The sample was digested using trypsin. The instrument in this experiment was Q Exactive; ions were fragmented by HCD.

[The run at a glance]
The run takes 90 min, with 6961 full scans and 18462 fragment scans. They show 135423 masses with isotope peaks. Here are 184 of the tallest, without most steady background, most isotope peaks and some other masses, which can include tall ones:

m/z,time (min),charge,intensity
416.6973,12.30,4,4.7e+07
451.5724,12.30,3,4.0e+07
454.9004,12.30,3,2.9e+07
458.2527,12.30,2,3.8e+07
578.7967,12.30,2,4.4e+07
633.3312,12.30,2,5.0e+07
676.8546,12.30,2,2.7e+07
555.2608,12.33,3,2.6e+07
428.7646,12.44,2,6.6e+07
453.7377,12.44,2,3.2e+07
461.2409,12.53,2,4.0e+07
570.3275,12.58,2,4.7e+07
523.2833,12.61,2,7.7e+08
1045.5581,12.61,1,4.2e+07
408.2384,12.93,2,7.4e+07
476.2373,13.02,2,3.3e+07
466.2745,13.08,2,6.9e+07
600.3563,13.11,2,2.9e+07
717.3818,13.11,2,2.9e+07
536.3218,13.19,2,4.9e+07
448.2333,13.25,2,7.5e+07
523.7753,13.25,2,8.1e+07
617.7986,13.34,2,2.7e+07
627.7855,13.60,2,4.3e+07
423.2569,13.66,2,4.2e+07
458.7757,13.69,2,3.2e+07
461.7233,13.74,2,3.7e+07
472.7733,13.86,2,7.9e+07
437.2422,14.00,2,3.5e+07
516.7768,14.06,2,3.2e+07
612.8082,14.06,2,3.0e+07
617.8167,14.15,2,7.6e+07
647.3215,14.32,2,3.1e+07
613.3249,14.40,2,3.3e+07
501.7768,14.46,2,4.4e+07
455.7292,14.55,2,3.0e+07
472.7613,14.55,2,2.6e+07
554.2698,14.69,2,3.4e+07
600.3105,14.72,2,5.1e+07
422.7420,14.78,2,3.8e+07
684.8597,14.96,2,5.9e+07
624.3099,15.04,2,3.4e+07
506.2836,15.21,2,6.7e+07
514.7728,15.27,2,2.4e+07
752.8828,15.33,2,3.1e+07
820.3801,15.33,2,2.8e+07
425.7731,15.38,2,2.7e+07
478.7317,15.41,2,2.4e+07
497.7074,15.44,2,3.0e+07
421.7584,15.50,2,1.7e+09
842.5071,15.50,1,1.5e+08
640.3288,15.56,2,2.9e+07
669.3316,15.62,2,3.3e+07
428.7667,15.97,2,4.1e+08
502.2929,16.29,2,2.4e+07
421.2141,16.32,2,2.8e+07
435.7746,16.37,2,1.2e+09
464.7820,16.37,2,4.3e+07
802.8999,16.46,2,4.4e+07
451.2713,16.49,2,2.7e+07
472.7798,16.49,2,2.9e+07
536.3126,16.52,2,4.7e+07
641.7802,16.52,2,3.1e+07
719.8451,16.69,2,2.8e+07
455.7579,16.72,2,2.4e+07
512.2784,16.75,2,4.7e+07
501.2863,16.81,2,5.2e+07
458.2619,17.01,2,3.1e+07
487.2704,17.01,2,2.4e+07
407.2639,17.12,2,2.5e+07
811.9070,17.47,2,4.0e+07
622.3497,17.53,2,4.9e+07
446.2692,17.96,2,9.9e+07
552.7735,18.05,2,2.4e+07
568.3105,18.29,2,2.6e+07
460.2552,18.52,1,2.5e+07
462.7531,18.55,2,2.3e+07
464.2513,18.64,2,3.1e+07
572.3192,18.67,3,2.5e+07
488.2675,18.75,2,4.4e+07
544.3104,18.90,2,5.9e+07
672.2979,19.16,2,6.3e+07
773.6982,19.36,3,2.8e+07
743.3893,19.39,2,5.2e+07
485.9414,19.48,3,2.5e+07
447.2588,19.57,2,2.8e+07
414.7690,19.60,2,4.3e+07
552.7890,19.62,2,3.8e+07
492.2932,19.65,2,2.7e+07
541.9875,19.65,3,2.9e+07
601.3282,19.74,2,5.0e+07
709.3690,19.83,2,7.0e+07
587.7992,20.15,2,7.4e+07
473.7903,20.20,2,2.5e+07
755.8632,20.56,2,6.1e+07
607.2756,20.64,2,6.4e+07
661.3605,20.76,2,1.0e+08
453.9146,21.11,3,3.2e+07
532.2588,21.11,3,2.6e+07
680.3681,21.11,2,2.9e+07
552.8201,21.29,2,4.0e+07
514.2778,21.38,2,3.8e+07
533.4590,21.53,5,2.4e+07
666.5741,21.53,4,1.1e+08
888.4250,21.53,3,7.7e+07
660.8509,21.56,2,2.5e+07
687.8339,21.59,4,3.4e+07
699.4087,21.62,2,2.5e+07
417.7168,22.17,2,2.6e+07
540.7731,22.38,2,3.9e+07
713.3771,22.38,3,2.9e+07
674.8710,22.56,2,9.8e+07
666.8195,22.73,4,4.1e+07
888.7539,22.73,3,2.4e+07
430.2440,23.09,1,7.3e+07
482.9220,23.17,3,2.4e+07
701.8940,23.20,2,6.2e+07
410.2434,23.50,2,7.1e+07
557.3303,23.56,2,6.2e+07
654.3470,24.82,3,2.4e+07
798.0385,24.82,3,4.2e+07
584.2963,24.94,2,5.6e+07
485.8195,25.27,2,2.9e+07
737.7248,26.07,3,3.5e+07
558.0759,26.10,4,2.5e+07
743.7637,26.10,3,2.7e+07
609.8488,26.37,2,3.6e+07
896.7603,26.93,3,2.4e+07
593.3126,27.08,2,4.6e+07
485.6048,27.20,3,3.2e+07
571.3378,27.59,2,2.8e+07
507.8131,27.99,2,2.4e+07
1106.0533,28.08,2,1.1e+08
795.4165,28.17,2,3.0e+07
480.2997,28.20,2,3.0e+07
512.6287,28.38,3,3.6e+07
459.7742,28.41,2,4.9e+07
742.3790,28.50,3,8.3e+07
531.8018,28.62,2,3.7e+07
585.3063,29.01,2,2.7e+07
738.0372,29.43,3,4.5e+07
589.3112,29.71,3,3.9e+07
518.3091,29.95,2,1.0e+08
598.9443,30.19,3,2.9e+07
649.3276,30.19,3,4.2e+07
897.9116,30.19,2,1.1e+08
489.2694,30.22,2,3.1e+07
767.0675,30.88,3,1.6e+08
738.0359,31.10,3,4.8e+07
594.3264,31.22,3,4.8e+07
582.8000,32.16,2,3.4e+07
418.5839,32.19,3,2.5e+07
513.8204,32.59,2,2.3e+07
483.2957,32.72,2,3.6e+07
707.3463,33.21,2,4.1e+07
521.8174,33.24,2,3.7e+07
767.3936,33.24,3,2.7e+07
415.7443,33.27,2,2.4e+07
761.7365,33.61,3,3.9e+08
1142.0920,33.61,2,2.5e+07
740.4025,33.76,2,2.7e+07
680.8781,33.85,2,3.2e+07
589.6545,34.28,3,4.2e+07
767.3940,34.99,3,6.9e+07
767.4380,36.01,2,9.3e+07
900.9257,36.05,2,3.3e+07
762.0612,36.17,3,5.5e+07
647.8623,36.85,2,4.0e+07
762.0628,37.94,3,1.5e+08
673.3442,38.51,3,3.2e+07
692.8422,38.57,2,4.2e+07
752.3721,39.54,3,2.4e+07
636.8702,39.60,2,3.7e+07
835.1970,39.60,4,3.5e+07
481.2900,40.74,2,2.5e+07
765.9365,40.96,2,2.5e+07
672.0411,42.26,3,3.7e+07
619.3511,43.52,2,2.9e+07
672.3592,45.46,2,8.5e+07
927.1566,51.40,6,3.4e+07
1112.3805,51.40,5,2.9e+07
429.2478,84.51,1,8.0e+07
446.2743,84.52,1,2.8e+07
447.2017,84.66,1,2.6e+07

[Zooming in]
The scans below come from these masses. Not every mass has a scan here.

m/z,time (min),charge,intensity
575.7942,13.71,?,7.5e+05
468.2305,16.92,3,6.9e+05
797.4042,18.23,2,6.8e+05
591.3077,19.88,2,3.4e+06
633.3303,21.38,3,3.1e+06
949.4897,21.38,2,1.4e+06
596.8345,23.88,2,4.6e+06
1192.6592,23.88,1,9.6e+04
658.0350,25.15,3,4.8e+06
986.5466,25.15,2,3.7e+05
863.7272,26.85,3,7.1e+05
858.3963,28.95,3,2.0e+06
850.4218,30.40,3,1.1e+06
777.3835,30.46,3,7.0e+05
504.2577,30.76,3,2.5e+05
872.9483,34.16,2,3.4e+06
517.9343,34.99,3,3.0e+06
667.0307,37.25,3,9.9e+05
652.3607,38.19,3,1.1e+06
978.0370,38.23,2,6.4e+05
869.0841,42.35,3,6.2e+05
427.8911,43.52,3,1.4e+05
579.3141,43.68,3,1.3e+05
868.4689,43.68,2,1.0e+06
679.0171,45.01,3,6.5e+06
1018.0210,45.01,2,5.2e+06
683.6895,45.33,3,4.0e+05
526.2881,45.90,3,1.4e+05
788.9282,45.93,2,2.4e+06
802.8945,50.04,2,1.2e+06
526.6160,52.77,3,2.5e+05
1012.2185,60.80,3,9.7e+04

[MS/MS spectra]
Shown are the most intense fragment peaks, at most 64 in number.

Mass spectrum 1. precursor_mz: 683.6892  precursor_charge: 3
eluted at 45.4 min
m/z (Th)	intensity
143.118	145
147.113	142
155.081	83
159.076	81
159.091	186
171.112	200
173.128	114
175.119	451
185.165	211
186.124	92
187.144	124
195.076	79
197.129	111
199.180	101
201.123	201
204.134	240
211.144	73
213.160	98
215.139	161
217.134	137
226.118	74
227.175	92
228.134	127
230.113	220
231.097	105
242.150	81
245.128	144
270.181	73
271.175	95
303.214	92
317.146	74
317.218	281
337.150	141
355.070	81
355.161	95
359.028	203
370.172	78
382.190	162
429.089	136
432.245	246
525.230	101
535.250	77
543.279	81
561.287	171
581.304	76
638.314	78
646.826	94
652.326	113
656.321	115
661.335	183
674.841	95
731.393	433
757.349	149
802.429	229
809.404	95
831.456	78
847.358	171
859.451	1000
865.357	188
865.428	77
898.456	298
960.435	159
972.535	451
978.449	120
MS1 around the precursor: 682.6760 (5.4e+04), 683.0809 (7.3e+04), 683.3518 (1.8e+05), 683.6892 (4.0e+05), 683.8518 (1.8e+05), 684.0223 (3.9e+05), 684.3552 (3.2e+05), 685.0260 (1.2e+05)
Likeliest peptide: unidentified

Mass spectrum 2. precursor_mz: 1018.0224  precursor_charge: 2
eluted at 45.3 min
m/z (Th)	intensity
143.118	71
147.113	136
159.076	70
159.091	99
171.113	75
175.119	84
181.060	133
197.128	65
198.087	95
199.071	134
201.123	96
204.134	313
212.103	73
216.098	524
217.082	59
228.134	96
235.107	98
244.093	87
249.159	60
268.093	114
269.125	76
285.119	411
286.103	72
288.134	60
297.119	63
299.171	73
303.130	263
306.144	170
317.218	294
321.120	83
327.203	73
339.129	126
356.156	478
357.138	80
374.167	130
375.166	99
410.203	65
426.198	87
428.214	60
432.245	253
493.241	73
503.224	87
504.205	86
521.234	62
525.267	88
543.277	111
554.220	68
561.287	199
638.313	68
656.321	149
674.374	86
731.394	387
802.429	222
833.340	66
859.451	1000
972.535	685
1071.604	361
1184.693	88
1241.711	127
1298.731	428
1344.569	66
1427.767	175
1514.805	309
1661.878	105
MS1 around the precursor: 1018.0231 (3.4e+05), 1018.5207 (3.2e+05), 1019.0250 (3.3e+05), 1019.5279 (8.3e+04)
Likeliest peptide: SQSAFSEGGLVIGAGLEDLGK
Confidence: 0.99
Peak labels: {"int GL-CO": 143.118, "y1": 147.113, "int SA": 159.076, "int GL": 171.113, "b2-H2O": 198.087, "b2-NH3": 199.071, "y2": 204.134, "b2": 216.098, "int SE": 217.082, "int GGL": 228.134, "int FS": 235.107, "int EGG": 244.093, "b3-H2O": 285.119, "b3-NH3": 286.103, "int SAF-H2O": 288.134, "int IGAG": 299.171, "b3": 303.130, "int SAF": 306.144, "y3": 317.218, "int GGLV": 327.203, "b4-H2O": 356.156, "b4-NH3": 357.138, "b4": 374.167, "y4": 432.245, "a5": 493.241, "b5-H2O": 503.224, "b5-NH3": 504.205, "b5": 521.234, "y5-H2O": 543.277, "y5": 561.287, "y6": 674.374, "y7": 731.394, "y8": 802.429, "b9-H2O": 833.340, "y9": 859.451, "y10": 972.535, "y11": 1071.604, "y12": 1184.693, "y13": 1241.711, "y14": 1298.731, "y15": 1427.767, "y16": 1514.805, "y17": 1661.878}

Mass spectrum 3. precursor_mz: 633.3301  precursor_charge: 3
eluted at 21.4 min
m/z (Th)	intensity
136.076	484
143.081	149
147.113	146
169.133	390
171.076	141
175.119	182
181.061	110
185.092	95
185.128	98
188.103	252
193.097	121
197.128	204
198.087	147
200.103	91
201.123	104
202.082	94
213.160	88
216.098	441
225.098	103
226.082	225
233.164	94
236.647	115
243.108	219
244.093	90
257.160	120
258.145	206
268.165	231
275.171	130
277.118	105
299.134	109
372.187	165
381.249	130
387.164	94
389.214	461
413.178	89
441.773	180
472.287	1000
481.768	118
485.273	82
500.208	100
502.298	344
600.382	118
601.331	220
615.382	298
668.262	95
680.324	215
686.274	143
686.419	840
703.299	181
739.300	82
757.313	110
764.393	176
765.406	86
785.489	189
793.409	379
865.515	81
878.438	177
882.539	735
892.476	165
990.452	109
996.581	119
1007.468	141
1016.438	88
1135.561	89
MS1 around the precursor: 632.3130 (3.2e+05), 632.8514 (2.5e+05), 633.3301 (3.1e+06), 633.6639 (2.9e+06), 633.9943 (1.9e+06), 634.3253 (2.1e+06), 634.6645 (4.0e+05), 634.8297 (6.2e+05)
Likeliest peptide: NTTNSNAAQNPVALLNQK
Confidence: 0.99
Peak labels: {"int AA": 143.081, "y1": 147.113, "int PV-CO": 169.133, "int AL": 185.128, "a2": 188.103, "int PV": 197.128, "b2-H2O": 198.087, "int AQ": 200.103, "int NS": 202.082, "b2": 216.098, "int QN": 243.108, "y2-H2O": 257.160, "y2-NH3": 258.145, "int PVA": 268.165, "y2": 275.171, "b3-H2O": 299.134, "y3-NH3": 372.187, "int PVAL": 381.249, "int NSNA": 387.164, "y3": 389.214, "b4-H2O": 413.178, "y8++": 441.773, "y4-NH3": 485.273, "b5-H2O": 500.208, "y4": 502.298, "y5": 615.382, "b7-NH3": 686.274, "y6": 686.419, "b7": 703.299, "b8-NH3": 757.313, "y7": 785.489, "y8-NH3": 865.515, "y8": 882.539, "y17++": 892.476, "y9": 996.581, "b10": 1016.438}

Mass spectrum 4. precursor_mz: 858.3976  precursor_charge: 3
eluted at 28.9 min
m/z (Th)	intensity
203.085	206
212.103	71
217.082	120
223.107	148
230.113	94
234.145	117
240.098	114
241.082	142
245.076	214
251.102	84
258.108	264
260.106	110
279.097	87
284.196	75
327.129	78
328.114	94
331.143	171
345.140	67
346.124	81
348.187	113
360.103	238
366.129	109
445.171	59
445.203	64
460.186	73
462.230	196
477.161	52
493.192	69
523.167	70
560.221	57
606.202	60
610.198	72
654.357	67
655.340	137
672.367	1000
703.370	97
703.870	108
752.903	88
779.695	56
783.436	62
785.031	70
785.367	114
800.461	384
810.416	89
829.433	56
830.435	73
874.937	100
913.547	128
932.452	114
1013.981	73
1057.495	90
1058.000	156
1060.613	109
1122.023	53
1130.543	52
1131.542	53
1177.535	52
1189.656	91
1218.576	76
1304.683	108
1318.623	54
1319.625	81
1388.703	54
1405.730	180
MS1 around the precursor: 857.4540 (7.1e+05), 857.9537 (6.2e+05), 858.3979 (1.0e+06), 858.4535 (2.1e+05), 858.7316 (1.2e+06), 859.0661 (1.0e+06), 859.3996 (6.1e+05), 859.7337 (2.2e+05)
Likeliest peptide: AMQESYDEDVTDEFIKPINNSK
Confidence: 0.99
Peak labels: {"b2": 203.085, "int ES": 217.082, "y4-NH3++": 223.107, "int QE-CO": 230.113, "y2": 234.145, "int QE-H2O": 240.098, "int DE": 245.076, "int SY": 251.102, "int QE": 258.108, "int MQ": 260.106, "int YD": 279.097, "int QES-H2O": 327.129, "int TDE-H2O": 328.114, "b3": 331.143, "int QES": 345.140, "int TDE": 346.124, "y3": 348.187, "int DED": 360.103, "int SYD": 366.129, "y4-NH3": 445.203, "b4": 460.186, "y4": 462.230, "int TDEF": 493.192, "int YDED": 523.167, "y6-H2O": 654.357, "y6-NH3": 655.340, "y6": 672.367, "y12++": 703.370, "y12++ 13C": 703.870, "y13++": 752.903, "y7-NH3": 783.436, "y7": 800.461, "y14++": 810.416, "y15++": 874.937, "y8": 913.547, "y16++": 932.452, "y17++": 1013.981, "y18++": 1057.495, "y18++ 13C": 1058.000, "y9": 1060.613, "y19++": 1122.023, "y20-NH3++": 1177.535, "y10": 1189.656, "y11": 1304.683, "y12-NH3": 1388.703, "y12": 1405.730}

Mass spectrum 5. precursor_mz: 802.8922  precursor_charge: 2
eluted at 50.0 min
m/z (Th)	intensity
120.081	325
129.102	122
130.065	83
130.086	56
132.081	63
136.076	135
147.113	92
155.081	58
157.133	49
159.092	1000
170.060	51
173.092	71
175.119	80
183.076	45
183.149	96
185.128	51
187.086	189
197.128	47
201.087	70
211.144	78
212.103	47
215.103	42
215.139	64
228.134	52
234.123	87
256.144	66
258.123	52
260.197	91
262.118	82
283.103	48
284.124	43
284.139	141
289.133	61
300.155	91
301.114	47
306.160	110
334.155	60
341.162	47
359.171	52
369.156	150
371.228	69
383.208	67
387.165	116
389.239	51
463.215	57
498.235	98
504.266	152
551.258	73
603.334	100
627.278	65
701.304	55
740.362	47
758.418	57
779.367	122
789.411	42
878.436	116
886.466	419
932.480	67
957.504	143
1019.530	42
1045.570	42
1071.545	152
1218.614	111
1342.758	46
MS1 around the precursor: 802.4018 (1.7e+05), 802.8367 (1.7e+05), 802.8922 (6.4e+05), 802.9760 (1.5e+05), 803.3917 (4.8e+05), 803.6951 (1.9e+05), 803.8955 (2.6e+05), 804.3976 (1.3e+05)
Likeliest peptide: EAWFNAPWVDELK
Confidence: 0.99
Peak labels: {"imm F": 120.081, "y1-H2O": 129.102, "y1-NH3": 130.086, "y1": 147.113, "imm W": 159.092, "a2": 173.092, "b2-H2O": 183.076, "b2": 201.087, "int VD": 215.103, "int FN-CO": 234.123, "int PW-CO": 256.144, "int AW": 258.123, "y2": 260.197, "int FN": 262.118, "int PW": 284.139, "int WF-CO": 306.160, "int WF": 334.155, "a3": 359.171, "b3-H2O": 369.156, "y3-H2O": 371.228, "int PWV": 383.208, "b3": 387.165, "y3": 389.239, "int PWVD": 498.235, "y4": 504.266, "y5": 603.334, "int PWVDE": 627.278, "b6-H2O": 701.304, "int PWVDEL": 740.362, "y6": 789.411, "y7": 886.466, "y8": 957.504, "y9": 1071.545, "y10": 1218.614}

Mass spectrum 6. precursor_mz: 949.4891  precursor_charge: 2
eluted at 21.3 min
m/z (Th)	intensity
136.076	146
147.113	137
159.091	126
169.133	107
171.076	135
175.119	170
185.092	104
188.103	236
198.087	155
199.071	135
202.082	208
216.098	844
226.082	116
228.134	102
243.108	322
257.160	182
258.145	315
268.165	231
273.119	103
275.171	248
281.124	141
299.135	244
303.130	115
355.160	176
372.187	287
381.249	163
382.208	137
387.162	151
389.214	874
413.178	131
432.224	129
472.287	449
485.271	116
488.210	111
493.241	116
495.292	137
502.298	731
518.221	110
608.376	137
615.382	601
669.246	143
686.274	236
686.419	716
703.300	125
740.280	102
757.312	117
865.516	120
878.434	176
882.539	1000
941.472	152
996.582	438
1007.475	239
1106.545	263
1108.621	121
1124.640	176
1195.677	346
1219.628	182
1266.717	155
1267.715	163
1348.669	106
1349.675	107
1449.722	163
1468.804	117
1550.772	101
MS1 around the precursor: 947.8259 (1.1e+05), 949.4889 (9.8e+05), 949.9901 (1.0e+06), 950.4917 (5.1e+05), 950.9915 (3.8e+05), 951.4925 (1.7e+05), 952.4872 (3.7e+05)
The same neutral mass as scan 3, at another charge and at about the same time. Recurring here: that scan's y1, y2, y3, y4, y5, y6, y8 and y9.
Likeliest peptide: NTTNSNAAQNPVALLNQK
Confidence: 0.99
Peak labels: {"y1": 147.113, "a2": 188.103, "b2-H2O": 198.087, "b2-NH3": 199.071, "int NS": 202.082, "b2": 216.098, "int LN": 228.134, "int QN": 243.108, "y2-H2O": 257.160, "y2-NH3": 258.145, "int PVA": 268.165, "int SNA": 273.119, "y2": 275.171, "b3-H2O": 299.135, "int TNS": 303.130, "y3-NH3": 372.187, "int PVAL": 381.249, "int NPVA": 382.208, "int NSNA": 387.162, "y3": 389.214, "b4-H2O": 413.178, "y4-NH3": 485.271, "y4": 502.298, "b5": 518.221, "int PVALLN": 608.376, "y5": 615.382, "b7-NH3": 686.274, "y6": 686.419, "b7": 703.300, "b8-NH3": 757.312, "y8-NH3": 865.516, "y8": 882.539, "y9": 996.582, "y10": 1124.640, "y11": 1195.677, "y12": 1266.717, "y12 13C": 1267.715}

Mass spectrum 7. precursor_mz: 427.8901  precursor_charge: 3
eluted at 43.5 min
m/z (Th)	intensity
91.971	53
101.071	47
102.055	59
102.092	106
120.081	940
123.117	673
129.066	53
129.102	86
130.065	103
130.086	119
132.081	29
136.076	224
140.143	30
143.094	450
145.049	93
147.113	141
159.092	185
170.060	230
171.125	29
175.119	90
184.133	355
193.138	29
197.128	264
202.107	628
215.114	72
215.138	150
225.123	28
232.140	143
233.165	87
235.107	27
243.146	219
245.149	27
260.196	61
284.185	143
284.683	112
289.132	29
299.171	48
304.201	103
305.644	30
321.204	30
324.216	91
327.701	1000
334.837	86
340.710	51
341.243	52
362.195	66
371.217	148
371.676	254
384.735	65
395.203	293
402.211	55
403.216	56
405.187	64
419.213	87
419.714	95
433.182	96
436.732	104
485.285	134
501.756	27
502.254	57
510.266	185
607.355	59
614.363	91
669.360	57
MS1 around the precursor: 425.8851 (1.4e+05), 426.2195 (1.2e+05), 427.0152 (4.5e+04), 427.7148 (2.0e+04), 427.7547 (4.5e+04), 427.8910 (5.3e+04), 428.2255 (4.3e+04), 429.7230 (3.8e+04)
Likeliest peptide: none found

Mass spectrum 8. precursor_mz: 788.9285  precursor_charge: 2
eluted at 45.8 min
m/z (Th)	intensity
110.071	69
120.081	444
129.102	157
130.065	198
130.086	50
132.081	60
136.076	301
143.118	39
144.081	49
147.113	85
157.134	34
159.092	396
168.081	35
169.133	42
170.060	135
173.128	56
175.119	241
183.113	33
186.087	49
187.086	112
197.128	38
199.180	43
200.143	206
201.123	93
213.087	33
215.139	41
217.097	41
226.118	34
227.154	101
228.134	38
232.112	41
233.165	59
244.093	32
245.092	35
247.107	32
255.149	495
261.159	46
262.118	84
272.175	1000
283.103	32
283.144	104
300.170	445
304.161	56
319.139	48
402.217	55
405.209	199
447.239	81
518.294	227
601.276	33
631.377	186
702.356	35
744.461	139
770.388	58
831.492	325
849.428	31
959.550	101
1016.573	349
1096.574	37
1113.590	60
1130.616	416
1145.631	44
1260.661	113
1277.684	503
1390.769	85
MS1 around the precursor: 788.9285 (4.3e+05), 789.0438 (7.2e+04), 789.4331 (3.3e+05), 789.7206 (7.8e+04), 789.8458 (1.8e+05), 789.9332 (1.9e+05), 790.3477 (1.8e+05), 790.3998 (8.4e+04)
Likeliest peptide: WLFNGQSLLLTER
Confidence: 0.99
Peak labels: {"imm F": 120.081, "imm W": 159.092, "int SL-CO": 173.128, "y1": 175.119, "int SL-H2O": 183.113, "int GQ": 186.087, "int LT-H2O": 197.128, "int SL": 201.123, "int LT": 215.139, "int LF-CO": 233.165, "int LF": 261.159, "int FN": 262.118, "a2": 272.175, "b2": 300.170, "y2": 304.161, "int FNG": 319.139, "y3": 405.209, "b3": 447.239, "y4": 518.294, "b5-NH3": 601.276, "y5": 631.377, "y6": 744.461, "y7": 831.492, "y8": 959.550, "y9": 1016.573, "y10-NH3": 1113.590, "y10": 1130.616, "y11-NH3": 1260.661, "y11": 1277.684, "y12": 1390.769}

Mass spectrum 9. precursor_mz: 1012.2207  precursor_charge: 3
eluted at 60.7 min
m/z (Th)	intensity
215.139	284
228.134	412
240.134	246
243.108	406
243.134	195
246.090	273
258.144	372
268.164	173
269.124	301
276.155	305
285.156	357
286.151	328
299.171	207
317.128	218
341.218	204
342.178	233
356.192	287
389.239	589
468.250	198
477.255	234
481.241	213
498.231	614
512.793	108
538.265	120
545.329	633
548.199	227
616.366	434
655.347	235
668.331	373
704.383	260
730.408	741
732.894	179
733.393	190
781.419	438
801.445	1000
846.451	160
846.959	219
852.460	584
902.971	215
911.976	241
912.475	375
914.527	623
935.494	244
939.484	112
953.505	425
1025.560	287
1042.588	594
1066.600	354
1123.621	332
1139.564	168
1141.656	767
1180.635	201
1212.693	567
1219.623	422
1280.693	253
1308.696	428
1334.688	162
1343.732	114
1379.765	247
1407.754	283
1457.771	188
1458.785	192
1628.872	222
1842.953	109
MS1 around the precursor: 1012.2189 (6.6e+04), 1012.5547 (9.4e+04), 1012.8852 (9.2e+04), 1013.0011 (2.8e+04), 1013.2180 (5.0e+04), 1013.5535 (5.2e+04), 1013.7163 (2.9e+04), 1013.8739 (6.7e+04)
Likeliest peptide: unassigned

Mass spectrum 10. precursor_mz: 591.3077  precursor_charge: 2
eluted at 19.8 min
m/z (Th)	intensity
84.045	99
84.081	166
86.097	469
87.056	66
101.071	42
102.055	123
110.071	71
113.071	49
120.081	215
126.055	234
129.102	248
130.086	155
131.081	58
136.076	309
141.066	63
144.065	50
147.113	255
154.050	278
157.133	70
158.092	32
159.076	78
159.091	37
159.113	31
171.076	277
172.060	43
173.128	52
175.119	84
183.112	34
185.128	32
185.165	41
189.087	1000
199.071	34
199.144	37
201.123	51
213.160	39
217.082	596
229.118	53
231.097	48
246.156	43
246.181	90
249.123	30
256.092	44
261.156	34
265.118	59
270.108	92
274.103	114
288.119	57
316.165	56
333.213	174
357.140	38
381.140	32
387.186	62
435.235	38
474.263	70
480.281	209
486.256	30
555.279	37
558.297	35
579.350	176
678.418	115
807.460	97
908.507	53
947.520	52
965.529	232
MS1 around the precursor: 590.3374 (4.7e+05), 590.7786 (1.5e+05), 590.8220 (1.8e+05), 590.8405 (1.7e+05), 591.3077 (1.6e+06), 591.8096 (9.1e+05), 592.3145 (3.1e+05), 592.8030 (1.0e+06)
Likeliest peptide: SEGTEVVFSVK
Confidence: 0.99
Peak labels: {"imm E-H2O": 84.045, "imm K-NH3": 84.081, "imm E": 102.055, "imm F": 120.081, "y1-H2O": 129.102, "y1-NH3": 130.086, "int GT-CO": 131.081, "int GT-H2O": 141.066, "y1": 147.113, "int GT": 159.076, "a2": 189.087, "b2-H2O": 199.071, "int VV": 199.144, "int EV-CO": 201.123, "b2": 217.082, "int EV": 229.118, "int TE": 231.097, "y2": 246.181, "b3-H2O": 256.092, "int EGT-H2O": 270.108, "b3": 274.103, "int EGT": 288.119, "y3": 333.213, "b4-H2O": 357.140, "int GTEV": 387.186, "y9-H2O++": 474.263, "y4": 480.281, "y5": 579.350, "y6": 678.418, "y7": 807.460, "y8": 908.507, "y9-H2O": 947.520, "y9": 965.529}

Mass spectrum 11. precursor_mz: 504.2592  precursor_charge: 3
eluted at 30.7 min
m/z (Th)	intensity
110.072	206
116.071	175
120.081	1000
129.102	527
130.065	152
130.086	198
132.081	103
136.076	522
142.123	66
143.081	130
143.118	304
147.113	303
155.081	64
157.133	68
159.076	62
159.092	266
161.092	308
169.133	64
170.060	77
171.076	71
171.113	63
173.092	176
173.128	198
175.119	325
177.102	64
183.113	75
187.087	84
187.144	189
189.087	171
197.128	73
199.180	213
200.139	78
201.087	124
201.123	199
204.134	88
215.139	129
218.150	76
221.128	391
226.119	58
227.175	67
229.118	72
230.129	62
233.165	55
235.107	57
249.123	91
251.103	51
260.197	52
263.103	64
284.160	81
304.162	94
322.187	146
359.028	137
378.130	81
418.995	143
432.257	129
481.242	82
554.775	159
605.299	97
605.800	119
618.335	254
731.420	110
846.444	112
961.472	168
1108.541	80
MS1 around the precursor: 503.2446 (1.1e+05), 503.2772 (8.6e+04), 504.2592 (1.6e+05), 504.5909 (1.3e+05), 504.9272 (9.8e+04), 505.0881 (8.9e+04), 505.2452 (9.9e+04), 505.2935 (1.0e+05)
Likeliest peptide: TSLTFDDIWKER
Confidence: 0.99
Peak labels: {"imm F": 120.081, "imm W": 159.092, "a2": 161.092, "b2-H2O": 171.076, "y1": 175.119, "b2": 189.087, "b3-H2O": 284.160, "y2": 304.162, "int FDD": 378.130, "y3": 432.257, "y7++": 481.242, "y8++": 554.775, "y9++": 605.299, "y9++ 13C": 605.800, "y4": 618.335, "y5": 731.420, "y6": 846.444, "y7": 961.472, "y8": 1108.541}

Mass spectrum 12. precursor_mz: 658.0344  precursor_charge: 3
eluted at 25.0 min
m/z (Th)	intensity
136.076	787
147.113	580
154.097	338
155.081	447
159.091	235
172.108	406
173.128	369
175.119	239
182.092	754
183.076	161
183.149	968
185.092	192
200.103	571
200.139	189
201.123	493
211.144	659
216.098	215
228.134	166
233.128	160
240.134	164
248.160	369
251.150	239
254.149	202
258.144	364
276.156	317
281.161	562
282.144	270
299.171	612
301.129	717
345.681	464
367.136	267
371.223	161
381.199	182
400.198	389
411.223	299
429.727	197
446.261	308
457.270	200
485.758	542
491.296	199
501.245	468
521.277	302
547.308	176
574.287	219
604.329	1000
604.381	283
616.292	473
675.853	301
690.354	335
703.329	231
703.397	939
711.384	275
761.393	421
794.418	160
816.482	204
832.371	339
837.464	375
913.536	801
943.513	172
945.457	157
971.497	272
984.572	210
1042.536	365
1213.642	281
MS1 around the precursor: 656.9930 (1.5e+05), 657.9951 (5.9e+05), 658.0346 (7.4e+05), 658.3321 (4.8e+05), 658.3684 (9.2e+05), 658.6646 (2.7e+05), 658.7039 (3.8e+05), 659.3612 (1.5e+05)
Likeliest peptide: QAVPLLHNDAPIVGTGLEK
Confidence: 0.99
Peak labels: {"y1": 147.113, "a2": 172.108, "b2-H2O": 182.092, "b2-NH3": 183.076, "int PL-CO": 183.149, "b2": 200.103, "int PL": 211.144, "int GTG": 216.098, "int LH": 251.150, "y2-H2O": 258.144, "y2": 276.156, "b3-H2O": 281.161, "b3-NH3": 282.144, "b3": 299.171, "int HND": 367.136, "y4": 446.261, "y9++": 457.270, "b9-H2O++": 485.758, "b5-H2O": 491.296, "b10-H2O++": 521.277, "y5": 547.308, "y6": 604.329, "b6-H2O": 604.381, "y13++": 675.853, "int PLLHND": 690.354, "y7": 703.397, "y8": 816.482, "y16++": 837.464, "y9": 913.536, "b9-NH3": 971.497, "y10": 984.572, "b10-NH3": 1042.536, "y12": 1213.642}

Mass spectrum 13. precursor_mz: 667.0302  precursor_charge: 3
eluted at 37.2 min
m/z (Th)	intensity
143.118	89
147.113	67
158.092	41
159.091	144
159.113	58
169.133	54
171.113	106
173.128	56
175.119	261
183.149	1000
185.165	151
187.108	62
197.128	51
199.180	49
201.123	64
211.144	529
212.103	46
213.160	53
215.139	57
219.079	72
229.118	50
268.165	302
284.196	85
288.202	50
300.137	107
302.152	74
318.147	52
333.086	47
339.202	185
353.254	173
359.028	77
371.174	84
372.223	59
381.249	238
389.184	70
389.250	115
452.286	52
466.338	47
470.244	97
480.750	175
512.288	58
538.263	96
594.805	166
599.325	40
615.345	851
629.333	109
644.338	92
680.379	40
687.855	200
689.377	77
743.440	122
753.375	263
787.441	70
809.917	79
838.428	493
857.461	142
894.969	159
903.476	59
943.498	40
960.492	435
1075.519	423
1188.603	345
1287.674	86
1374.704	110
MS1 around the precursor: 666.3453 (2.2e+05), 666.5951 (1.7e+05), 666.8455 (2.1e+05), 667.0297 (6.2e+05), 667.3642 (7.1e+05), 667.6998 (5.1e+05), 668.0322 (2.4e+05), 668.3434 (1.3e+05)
Likeliest peptide: LPIGLMSVIDGC(+57.02)KPETLR
Confidence: 0.99
Peak labels: {"int IG-CO": 143.118, "y1-NH3": 158.092, "int SV-CO": 159.113, "int IG": 171.113, "y1": 175.119, "a2": 183.149, "int VI-CO": 185.165, "int SV": 187.108, "int TL-H2O": 197.128, "int ID-CO": 201.123, "b2": 211.144, "int VI": 213.160, "int TL": 215.139, "int MS": 219.079, "int ID": 229.118, "int PIG": 268.165, "int IGL": 284.196, "y2": 288.202, "int MSV-H2O": 300.137, "int GLM": 302.152, "int MSV": 318.147, "int DGC(+57.02)": 333.086, "a4": 353.254, "y6++": 372.223, "b4": 381.249, "int GLMS": 389.184, "y3": 389.250, "y8++": 480.750, "int PIGLM": 512.288, "y9++": 538.263, "y10++": 594.805, "int PIGLMS": 599.325, "y5": 615.345, "y17+++": 629.333, "y11++": 644.338, "y12++": 687.855, "y6": 743.440, "y13++": 753.375, "y14++": 809.917, "y15++": 838.428, "y16++": 894.969, "y7": 903.476, "y17++": 943.498, "y8": 960.492, "y9": 1075.519, "y10": 1188.603, "y11": 1287.674, "y12": 1374.704}

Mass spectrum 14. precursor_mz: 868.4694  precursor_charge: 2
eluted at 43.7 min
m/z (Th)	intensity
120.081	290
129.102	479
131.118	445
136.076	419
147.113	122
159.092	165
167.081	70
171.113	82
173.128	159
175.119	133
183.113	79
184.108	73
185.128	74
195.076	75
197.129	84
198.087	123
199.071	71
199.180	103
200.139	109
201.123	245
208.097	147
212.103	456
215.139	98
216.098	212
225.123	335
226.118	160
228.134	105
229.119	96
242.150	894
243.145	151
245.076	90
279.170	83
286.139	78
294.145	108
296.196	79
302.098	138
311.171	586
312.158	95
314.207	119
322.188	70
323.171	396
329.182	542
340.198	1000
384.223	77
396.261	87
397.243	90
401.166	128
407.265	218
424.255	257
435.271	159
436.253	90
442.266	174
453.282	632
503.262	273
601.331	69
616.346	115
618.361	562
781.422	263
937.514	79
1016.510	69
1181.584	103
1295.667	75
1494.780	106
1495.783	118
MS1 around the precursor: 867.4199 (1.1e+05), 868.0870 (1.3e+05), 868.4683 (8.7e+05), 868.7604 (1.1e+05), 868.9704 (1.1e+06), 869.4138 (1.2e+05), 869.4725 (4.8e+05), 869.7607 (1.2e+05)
Likeliest peptide: IQSLIDEGVYPNKLF
Confidence: 0.99
Peak labels: {"imm F": 120.081, "imm Y": 136.076, "b2-NH3": 225.123, "b2": 242.150, "y2": 279.170, "int EGV": 286.139, "int SLI-H2O": 296.196, "int DEG": 302.098, "b3-H2O": 311.171, "b3-NH3": 312.158, "int SLI": 314.207, "b3": 329.182, "int PNK": 340.198, "int DEGV": 401.166, "y3": 407.265, "b4-H2O": 424.255, "b4": 442.266, "int PNKL": 453.282, "int YPNK": 503.262, "y5-NH3": 601.331, "y5": 618.361, "y6": 781.422, "y8": 937.514, "y10": 1181.584, "y13": 1494.780, "y13 13C": 1495.783}

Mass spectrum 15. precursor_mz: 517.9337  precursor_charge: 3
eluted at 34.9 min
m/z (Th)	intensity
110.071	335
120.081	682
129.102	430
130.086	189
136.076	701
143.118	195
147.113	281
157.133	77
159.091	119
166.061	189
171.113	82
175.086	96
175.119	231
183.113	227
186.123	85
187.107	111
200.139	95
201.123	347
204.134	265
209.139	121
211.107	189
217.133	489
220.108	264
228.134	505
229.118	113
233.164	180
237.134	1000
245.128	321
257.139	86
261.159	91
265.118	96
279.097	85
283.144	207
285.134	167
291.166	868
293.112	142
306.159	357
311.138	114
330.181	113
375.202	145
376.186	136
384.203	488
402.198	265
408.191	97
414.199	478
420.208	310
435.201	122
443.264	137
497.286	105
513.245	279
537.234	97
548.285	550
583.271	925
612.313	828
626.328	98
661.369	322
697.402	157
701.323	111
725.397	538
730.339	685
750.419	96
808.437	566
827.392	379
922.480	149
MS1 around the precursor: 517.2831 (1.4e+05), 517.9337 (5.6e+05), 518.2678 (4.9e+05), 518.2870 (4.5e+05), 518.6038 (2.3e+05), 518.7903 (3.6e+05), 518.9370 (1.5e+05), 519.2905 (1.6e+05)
Likeliest peptide: VHFLDLPFYESGK
Confidence: 0.99
Peak labels: {"imm H": 110.071, "imm F": 120.081, "y1-H2O": 129.102, "y1-NH3": 130.086, "imm Y": 136.076, "y1": 147.113, "y2-H2O": 186.123, "y2-NH3": 187.107, "int LD-CO": 201.123, "y2": 204.134, "a2": 209.139, "int PF-CO": 217.133, "int LD": 229.118, "int FL-CO": 233.164, "b2": 237.134, "int PF": 245.128, "int HF-CO": 257.139, "int FL": 261.159, "int YE-CO": 265.118, "int FY-CO": 283.144, "int HF": 285.134, "y3": 291.166, "int YE": 293.112, "int FY": 311.138, "int FLD": 376.186, "b3": 384.203, "y4-H2O": 402.198, "int PFY": 408.191, "y7++": 414.199, "y4": 420.208, "b4": 497.286, "int HFLD": 513.245, "int PFYE": 537.234, "y5": 583.271, "b5": 612.313, "a6": 697.402, "b6": 725.397, "y6": 730.339, "y7": 827.392}

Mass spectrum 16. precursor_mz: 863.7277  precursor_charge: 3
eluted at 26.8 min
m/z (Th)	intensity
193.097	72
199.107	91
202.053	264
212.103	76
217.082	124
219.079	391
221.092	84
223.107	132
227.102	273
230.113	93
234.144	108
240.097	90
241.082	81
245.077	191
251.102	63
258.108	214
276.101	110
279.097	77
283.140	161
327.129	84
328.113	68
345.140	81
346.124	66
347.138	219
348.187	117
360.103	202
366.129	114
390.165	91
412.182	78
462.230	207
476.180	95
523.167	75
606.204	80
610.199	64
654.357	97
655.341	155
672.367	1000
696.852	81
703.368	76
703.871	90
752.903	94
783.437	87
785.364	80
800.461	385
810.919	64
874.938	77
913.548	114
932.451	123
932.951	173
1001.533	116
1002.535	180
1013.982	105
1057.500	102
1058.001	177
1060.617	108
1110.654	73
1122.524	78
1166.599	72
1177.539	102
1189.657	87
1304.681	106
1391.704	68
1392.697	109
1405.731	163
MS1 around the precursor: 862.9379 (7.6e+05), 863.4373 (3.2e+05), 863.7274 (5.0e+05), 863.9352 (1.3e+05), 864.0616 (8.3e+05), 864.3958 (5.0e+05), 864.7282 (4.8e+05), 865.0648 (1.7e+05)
Against scan 4, this peptide measures about 15.99 Da heavier. Recurring here: scan 4's y11, y12, y12++, y13++, y15++, y16++, y17++ and y18++. Shifted by that mass: scan 4's b2 to 219.079, b3 to 347.138, b4 to 476.180.
Likeliest peptide: AM(+15.99)QESYDEDVTDEFIKPINNSK
Confidence: 0.99
Peak labels: {"int ES": 217.082, "b2": 219.079, "y4-NH3++": 223.107, "int QE-CO": 230.113, "y2": 234.144, "int QE-H2O": 240.097, "int DE": 245.077, "int SY": 251.102, "int QE": 258.108, "int M(+15.99)Q": 276.101, "int YD": 279.097, "b3-CH4SO": 283.140, "int QES-H2O": 327.129, "int TDE-H2O": 328.113, "int QES": 345.140, "int TDE": 346.124, "b3": 347.138, "y3": 348.187, "int DED": 360.103, "int SYD": 366.129, "b4-CH4SO": 412.182, "y4": 462.230, "b4": 476.180, "int YDED": 523.167, "y6-H2O": 654.357, "y6-NH3": 655.341, "y6": 672.367, "y12++": 703.368, "y12++ 13C": 703.871, "y13++": 752.903, "y7-NH3": 783.437, "y7": 800.461, "y15++": 874.938, "y8": 913.548, "y16++": 932.451, "y16++ 13C": 932.951, "y17++": 1013.982, "y18++": 1057.500, "y18++ 13C": 1058.001, "y9": 1060.617, "y20-NH3++": 1177.539, "y10": 1189.657, "y11": 1304.681, "y12": 1405.731}

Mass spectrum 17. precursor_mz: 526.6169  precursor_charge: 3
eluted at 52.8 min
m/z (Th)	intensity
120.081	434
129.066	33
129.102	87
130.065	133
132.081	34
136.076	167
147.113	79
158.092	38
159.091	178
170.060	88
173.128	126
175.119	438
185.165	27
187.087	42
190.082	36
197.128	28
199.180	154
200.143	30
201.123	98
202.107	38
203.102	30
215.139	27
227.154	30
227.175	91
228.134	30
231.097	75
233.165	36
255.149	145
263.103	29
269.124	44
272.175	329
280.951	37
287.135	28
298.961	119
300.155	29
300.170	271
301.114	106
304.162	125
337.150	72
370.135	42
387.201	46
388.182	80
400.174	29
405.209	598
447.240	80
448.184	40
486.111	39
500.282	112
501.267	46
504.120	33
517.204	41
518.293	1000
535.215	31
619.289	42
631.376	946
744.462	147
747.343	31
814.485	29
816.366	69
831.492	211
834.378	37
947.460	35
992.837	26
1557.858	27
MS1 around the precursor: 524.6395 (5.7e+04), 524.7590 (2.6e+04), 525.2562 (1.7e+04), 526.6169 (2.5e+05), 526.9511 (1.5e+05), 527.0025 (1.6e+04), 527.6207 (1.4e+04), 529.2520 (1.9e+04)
Relative to scan 8, this peptide measures about 0.99 Da heavier. Recurring here: scan 8's b3, y1, y2, y3, y4, y5, y6 and y7.
Likeliest peptide: WLFN(+0.98)GQSLLLTER
Confidence: 0.98
Peak labels: {"imm F": 120.081, "y1-NH3": 158.092, "imm W": 159.091, "int SL-CO": 173.128, "y1": 175.119, "int LT-H2O": 197.128, "int LL-CO": 199.180, "int SL": 201.123, "int TE-CO": 203.102, "int LT": 215.139, "int LL": 227.175, "int TE": 231.097, "int FN(+0.98)": 263.103, "a2": 272.175, "y2-NH3": 287.135, "b2": 300.170, "int N(+0.98)GQ": 301.114, "y2": 304.162, "y3-H2O": 387.201, "y3-NH3": 388.182, "y3": 405.209, "b3": 447.240, "int FN(+0.98)GQ": 448.184, "y4-H2O": 500.282, "y4-NH3": 501.267, "y4": 518.293, "b5": 619.289, "y5": 631.376, "y6": 744.462, "b6": 747.343, "b7-H2O": 816.366, "y7": 831.492, "b7": 834.378, "b8": 947.460}

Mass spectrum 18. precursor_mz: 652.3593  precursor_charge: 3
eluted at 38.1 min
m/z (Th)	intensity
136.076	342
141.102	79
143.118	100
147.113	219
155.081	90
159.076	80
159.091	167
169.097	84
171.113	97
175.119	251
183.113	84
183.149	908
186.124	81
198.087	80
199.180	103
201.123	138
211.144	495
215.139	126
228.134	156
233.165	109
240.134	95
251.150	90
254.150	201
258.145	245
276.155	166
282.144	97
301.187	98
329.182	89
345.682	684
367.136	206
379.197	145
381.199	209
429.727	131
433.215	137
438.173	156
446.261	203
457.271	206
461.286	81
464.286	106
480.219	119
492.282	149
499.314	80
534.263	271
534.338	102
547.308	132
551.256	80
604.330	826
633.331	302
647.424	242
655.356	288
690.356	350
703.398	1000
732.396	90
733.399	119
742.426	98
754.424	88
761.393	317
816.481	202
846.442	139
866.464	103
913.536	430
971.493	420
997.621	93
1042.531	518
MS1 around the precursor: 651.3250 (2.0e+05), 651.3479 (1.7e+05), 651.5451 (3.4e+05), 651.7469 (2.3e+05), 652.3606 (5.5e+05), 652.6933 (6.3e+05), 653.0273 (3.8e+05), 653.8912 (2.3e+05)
Relative to scan 12, the neutral mass is about 17.03 Da lighter. Shared peaks include scan 12's y2, y4, y5, y6, y7, y8, y9 and y9++. Moved by the same mass: that scan's b3 to 282.144.
Likeliest peptide: (-17.03)-QAVPLLHNDAPIVGTGLEK
Confidence: 0.99
Peak labels: {"y1": 147.113, "a2": 155.081, "a3": 254.150, "y2-H2O": 258.145, "y2": 276.155, "b3": 282.144, "int GTGL": 329.182, "int HND": 367.136, "b4": 379.197, "int HNDA": 438.173, "y4": 446.261, "y9++": 457.271, "int PLLH": 461.286, "a5": 464.286, "int LHND": 480.219, "b5": 492.282, "y5": 547.308, "y6": 604.330, "int PLLHND": 690.356, "y7": 703.398, "y14++": 732.396, "b7": 742.426, "y8": 816.481, "y9": 913.536, "b9": 971.493, "b10": 1042.531}

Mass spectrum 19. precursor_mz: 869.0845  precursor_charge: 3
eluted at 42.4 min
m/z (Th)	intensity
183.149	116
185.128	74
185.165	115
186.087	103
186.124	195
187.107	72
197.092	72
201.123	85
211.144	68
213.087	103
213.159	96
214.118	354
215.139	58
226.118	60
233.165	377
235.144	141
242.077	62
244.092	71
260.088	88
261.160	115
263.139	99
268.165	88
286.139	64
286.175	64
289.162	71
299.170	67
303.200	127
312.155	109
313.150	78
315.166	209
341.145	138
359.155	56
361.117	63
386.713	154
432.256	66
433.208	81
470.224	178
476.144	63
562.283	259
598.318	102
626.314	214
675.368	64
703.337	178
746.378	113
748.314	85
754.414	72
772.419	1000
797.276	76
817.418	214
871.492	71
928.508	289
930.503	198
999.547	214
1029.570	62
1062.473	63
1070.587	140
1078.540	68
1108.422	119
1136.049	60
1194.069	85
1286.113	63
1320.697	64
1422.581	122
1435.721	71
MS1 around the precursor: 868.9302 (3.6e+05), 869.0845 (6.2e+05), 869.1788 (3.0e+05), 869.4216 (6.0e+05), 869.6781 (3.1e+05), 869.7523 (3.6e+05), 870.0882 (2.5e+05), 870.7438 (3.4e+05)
Likeliest peptide: NVTPDVSYADMNDLAAGVPIGSDGVK
Confidence: 0.99
Peak labels: {"int PI-CO": 183.149, "int LA": 185.128, "a2": 186.124, "int VS": 187.107, "b2-NH3": 197.092, "int VT": 201.123, "int PI": 211.144, "int PD": 213.087, "b2": 214.118, "int GSD-H2O": 242.077, "int GSD": 260.088, "int PIG": 268.165, "y3-NH3": 286.175, "int AAGV": 299.170, "y3": 303.200, "int PDV": 312.155, "b3": 315.166, "int SDGV": 359.155, "int DMN": 361.117, "y8++": 386.713, "int PIGSD": 470.224, "int DMND": 476.144, "y6": 562.283, "a6": 598.318, "b6": 626.314, "y7": 675.368, "y8-H2O": 754.414, "y8": 772.419, "y9": 871.492, "y10": 928.508, "y11": 999.547, "b10": 1062.473, "y12": 1070.587, "b13": 1422.581}

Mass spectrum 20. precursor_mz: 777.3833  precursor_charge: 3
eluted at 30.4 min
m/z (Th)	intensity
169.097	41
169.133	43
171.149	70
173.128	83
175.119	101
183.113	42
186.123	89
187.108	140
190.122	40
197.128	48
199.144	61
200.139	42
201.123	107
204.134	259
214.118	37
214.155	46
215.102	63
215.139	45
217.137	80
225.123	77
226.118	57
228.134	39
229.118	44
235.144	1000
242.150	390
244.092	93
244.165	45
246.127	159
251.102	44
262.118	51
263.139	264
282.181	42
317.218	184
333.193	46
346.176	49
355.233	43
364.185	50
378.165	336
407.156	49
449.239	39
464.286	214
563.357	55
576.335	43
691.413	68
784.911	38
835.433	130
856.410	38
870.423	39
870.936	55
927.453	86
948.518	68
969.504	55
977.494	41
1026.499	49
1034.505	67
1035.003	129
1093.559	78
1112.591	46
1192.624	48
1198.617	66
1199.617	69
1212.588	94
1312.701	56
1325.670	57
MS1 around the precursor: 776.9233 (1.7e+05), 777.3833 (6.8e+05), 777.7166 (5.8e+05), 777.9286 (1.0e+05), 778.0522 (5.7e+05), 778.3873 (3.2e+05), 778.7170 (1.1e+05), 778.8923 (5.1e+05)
Likeliest peptide: YVDVNGDNKIDQYDQVFLGK
Confidence: 0.99
Peak labels: {"y2-H2O": 186.123, "y2-NH3": 187.108, "int QV-CO": 200.139, "int ID-CO": 201.123, "y2": 204.134, "int VN": 214.118, "int VD": 215.102, "int QV": 228.134, "int ID": 229.118, "a2": 235.144, "int DQ": 244.092, "b2": 263.139, "y5++": 282.181, "y3": 317.218, "b3": 378.165, "int DQY": 407.156, "y4": 464.286, "y5": 563.357, "y6": 691.413, "y16++": 927.453, "y8": 969.504, "y18++": 1034.505, "y18++ 13C": 1035.003, "y10": 1212.588, "y11": 1325.670}

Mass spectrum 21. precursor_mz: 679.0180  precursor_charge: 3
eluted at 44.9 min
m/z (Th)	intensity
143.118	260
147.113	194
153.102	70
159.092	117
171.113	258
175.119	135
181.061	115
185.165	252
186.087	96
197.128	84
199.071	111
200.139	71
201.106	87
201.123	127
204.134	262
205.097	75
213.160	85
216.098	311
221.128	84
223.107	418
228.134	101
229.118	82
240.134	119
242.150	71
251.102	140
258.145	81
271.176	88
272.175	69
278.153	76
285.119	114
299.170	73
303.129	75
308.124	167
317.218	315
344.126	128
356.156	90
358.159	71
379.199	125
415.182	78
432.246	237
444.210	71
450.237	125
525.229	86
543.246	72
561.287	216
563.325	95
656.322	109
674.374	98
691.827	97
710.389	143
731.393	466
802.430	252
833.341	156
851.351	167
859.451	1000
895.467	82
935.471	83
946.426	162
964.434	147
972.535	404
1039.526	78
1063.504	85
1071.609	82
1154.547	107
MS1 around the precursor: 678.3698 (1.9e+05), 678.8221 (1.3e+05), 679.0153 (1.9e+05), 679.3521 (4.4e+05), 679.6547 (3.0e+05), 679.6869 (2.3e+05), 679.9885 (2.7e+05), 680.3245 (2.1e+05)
The same neutral mass as scan 2, at another charge and at about the same time. Shared peaks include scan 2's y4, y5, y6, y7, y8, y9, y10 and y11.
Likeliest peptide: SQSAFSEGGLVIGAGLEDLGK
Confidence: 0.99
Peak labels: {"int GL-CO": 143.118, "y1": 147.113, "int GL": 171.113, "int LV-CO": 185.165, "int GAG": 186.087, "b2-NH3": 199.071, "int DL-CO": 201.123, "y2": 204.134, "int LV": 213.160, "b2": 216.098, "int GGL": 228.134, "int DL": 229.118, "int IGA": 242.150, "b3-H2O": 285.119, "int IGAG": 299.170, "b3": 303.129, "y3": 317.218, "b4-H2O": 356.156, "int LED": 358.159, "int GLED": 415.182, "y4": 432.246, "y5": 561.287, "y6": 674.374, "y7": 731.393, "y8": 802.430, "b9-H2O": 833.341, "b9": 851.351, "y9": 859.451, "b10-H2O": 946.426, "b10": 964.434, "y10": 972.535, "b11": 1063.504, "y11": 1071.609}

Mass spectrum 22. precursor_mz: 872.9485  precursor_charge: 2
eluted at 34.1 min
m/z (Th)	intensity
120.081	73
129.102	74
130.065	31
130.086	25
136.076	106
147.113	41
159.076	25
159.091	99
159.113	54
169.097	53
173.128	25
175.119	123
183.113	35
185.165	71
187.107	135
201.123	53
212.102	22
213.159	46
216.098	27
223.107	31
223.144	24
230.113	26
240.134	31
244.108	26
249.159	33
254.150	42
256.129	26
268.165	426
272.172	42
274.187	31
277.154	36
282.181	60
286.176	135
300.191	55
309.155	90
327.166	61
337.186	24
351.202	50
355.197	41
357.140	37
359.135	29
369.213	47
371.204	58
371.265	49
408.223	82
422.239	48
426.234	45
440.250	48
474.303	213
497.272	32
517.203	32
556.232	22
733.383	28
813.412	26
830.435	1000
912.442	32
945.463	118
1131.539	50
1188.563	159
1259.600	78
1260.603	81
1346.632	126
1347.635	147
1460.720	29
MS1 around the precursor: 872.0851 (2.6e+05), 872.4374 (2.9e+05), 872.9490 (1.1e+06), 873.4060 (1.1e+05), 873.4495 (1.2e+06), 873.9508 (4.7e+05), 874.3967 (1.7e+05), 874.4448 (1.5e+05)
Likeliest peptide: VSVISAGWDPGSDSIVR
Confidence: 0.99
Peak labels: {"int SA": 159.076, "imm W": 159.091, "a2": 159.113, "b2-H2O": 169.097, "int IS-CO": 173.128, "y1": 175.119, "int IS-H2O": 183.113, "int VI-CO": 185.165, "b2": 187.107, "int IS": 201.123, "int VI": 213.159, "int SAG": 216.098, "int GW": 244.108, "b3-H2O": 268.165, "y2": 274.187, "int SVI-H2O": 282.181, "b3": 286.176, "int SVI": 300.191, "int DPGS": 357.140, "int GWD": 359.135, "y4": 474.303, "y7": 733.383, "y8-NH3": 813.412, "y8": 830.435, "y9": 945.463, "y10": 1131.539, "y11": 1188.563, "y12": 1259.600, "y12 13C": 1260.603, "y13": 1346.632, "y13 13C": 1347.635}

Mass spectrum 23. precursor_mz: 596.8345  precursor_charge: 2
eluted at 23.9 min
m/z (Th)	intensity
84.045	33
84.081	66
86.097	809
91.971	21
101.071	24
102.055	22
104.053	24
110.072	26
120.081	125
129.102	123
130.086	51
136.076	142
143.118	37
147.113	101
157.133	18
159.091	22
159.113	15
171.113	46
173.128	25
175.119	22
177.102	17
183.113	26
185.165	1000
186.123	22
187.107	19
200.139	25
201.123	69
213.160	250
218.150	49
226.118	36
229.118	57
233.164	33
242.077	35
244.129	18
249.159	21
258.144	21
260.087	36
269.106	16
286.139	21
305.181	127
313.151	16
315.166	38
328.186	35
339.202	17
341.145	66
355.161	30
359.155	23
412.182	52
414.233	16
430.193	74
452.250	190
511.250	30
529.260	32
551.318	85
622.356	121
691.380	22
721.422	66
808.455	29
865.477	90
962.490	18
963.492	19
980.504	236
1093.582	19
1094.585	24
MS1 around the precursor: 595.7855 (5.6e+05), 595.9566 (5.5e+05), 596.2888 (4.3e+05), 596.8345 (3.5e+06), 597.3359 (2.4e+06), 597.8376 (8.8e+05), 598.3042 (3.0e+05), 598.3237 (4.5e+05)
Likeliest peptide: VLDGSVAVFSAK
Confidence: 0.99
Peak labels: {"imm K-NH3": 84.081, "imm L/I": 86.097, "imm F": 120.081, "y1-H2O": 129.102, "y1-NH3": 130.086, "int VA-CO": 143.118, "y1": 147.113, "int SV-CO": 159.113, "int VA": 171.113, "a2": 185.165, "int SV": 187.107, "y2-H2O": 200.139, "y2-NH3": 201.123, "b2": 213.160, "y2": 218.150, "int GSV-H2O": 226.118, "int LD": 229.118, "int DGS-H2O": 242.077, "int GSV": 244.129, "int SVA": 258.144, "int DGS": 260.087, "int LDG": 286.139, "y3": 305.181, "int GSVA": 315.166, "b3": 328.186, "int DGSV": 359.155, "y4": 452.250, "y5": 551.318, "y6": 622.356, "y7": 721.422, "y8": 808.455, "y9": 865.477, "y10-H2O": 962.490, "y10-H2O 13C": 963.492, "y10": 980.504, "y11": 1093.582, "y11 13C": 1094.585}

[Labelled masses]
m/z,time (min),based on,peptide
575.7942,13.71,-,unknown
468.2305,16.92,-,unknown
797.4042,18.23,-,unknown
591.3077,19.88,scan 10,SEGTEVVFSVK
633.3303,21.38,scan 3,NTTNSNAAQNPVALLNQK
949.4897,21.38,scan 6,NTTNSNAAQNPVALLNQK
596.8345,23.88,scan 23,VLDGSVAVFSAK
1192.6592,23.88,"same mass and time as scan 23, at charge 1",VLDGSVAVFSAK
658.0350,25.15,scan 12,QAVPLLHNDAPIVGTGLEK
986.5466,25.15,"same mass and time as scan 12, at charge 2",QAVPLLHNDAPIVGTGLEK
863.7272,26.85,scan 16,AM(+15.99)QESYDEDVTDEFIKPINNSK
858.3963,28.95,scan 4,AMQESYDEDVTDEFIKPINNSK
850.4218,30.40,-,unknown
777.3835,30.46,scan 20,YVDVNGDNKIDQYDQVFLGK
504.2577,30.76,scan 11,TSLTFDDIWKER
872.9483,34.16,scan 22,VSVISAGWDPGSDSIVR
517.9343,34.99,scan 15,VHFLDLPFYESGK
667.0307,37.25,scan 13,LPIGLMSVIDGC(+57.02)KPETLR
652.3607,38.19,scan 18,(-17.03)-QAVPLLHNDAPIVGTGLEK
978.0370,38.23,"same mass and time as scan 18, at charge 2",(-17.03)-QAVPLLHNDAPIVGTGLEK
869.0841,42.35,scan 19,NVTPDVSYADMNDLAAGVPIGSDGVK
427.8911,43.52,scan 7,unknown
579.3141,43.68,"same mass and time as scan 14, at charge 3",IQSLIDEGVYPNKLF
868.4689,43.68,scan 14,IQSLIDEGVYPNKLF
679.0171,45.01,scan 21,SQSAFSEGGLVIGAGLEDLGK
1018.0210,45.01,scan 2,SQSAFSEGGLVIGAGLEDLGK
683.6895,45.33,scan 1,unknown
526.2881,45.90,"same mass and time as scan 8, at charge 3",WLFNGQSLLLTER
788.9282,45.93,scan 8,WLFNGQSLLLTER
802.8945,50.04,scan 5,EAWFNAPWVDELK
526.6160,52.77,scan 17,WLFN(+0.98)GQSLLLTER
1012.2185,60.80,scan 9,unknown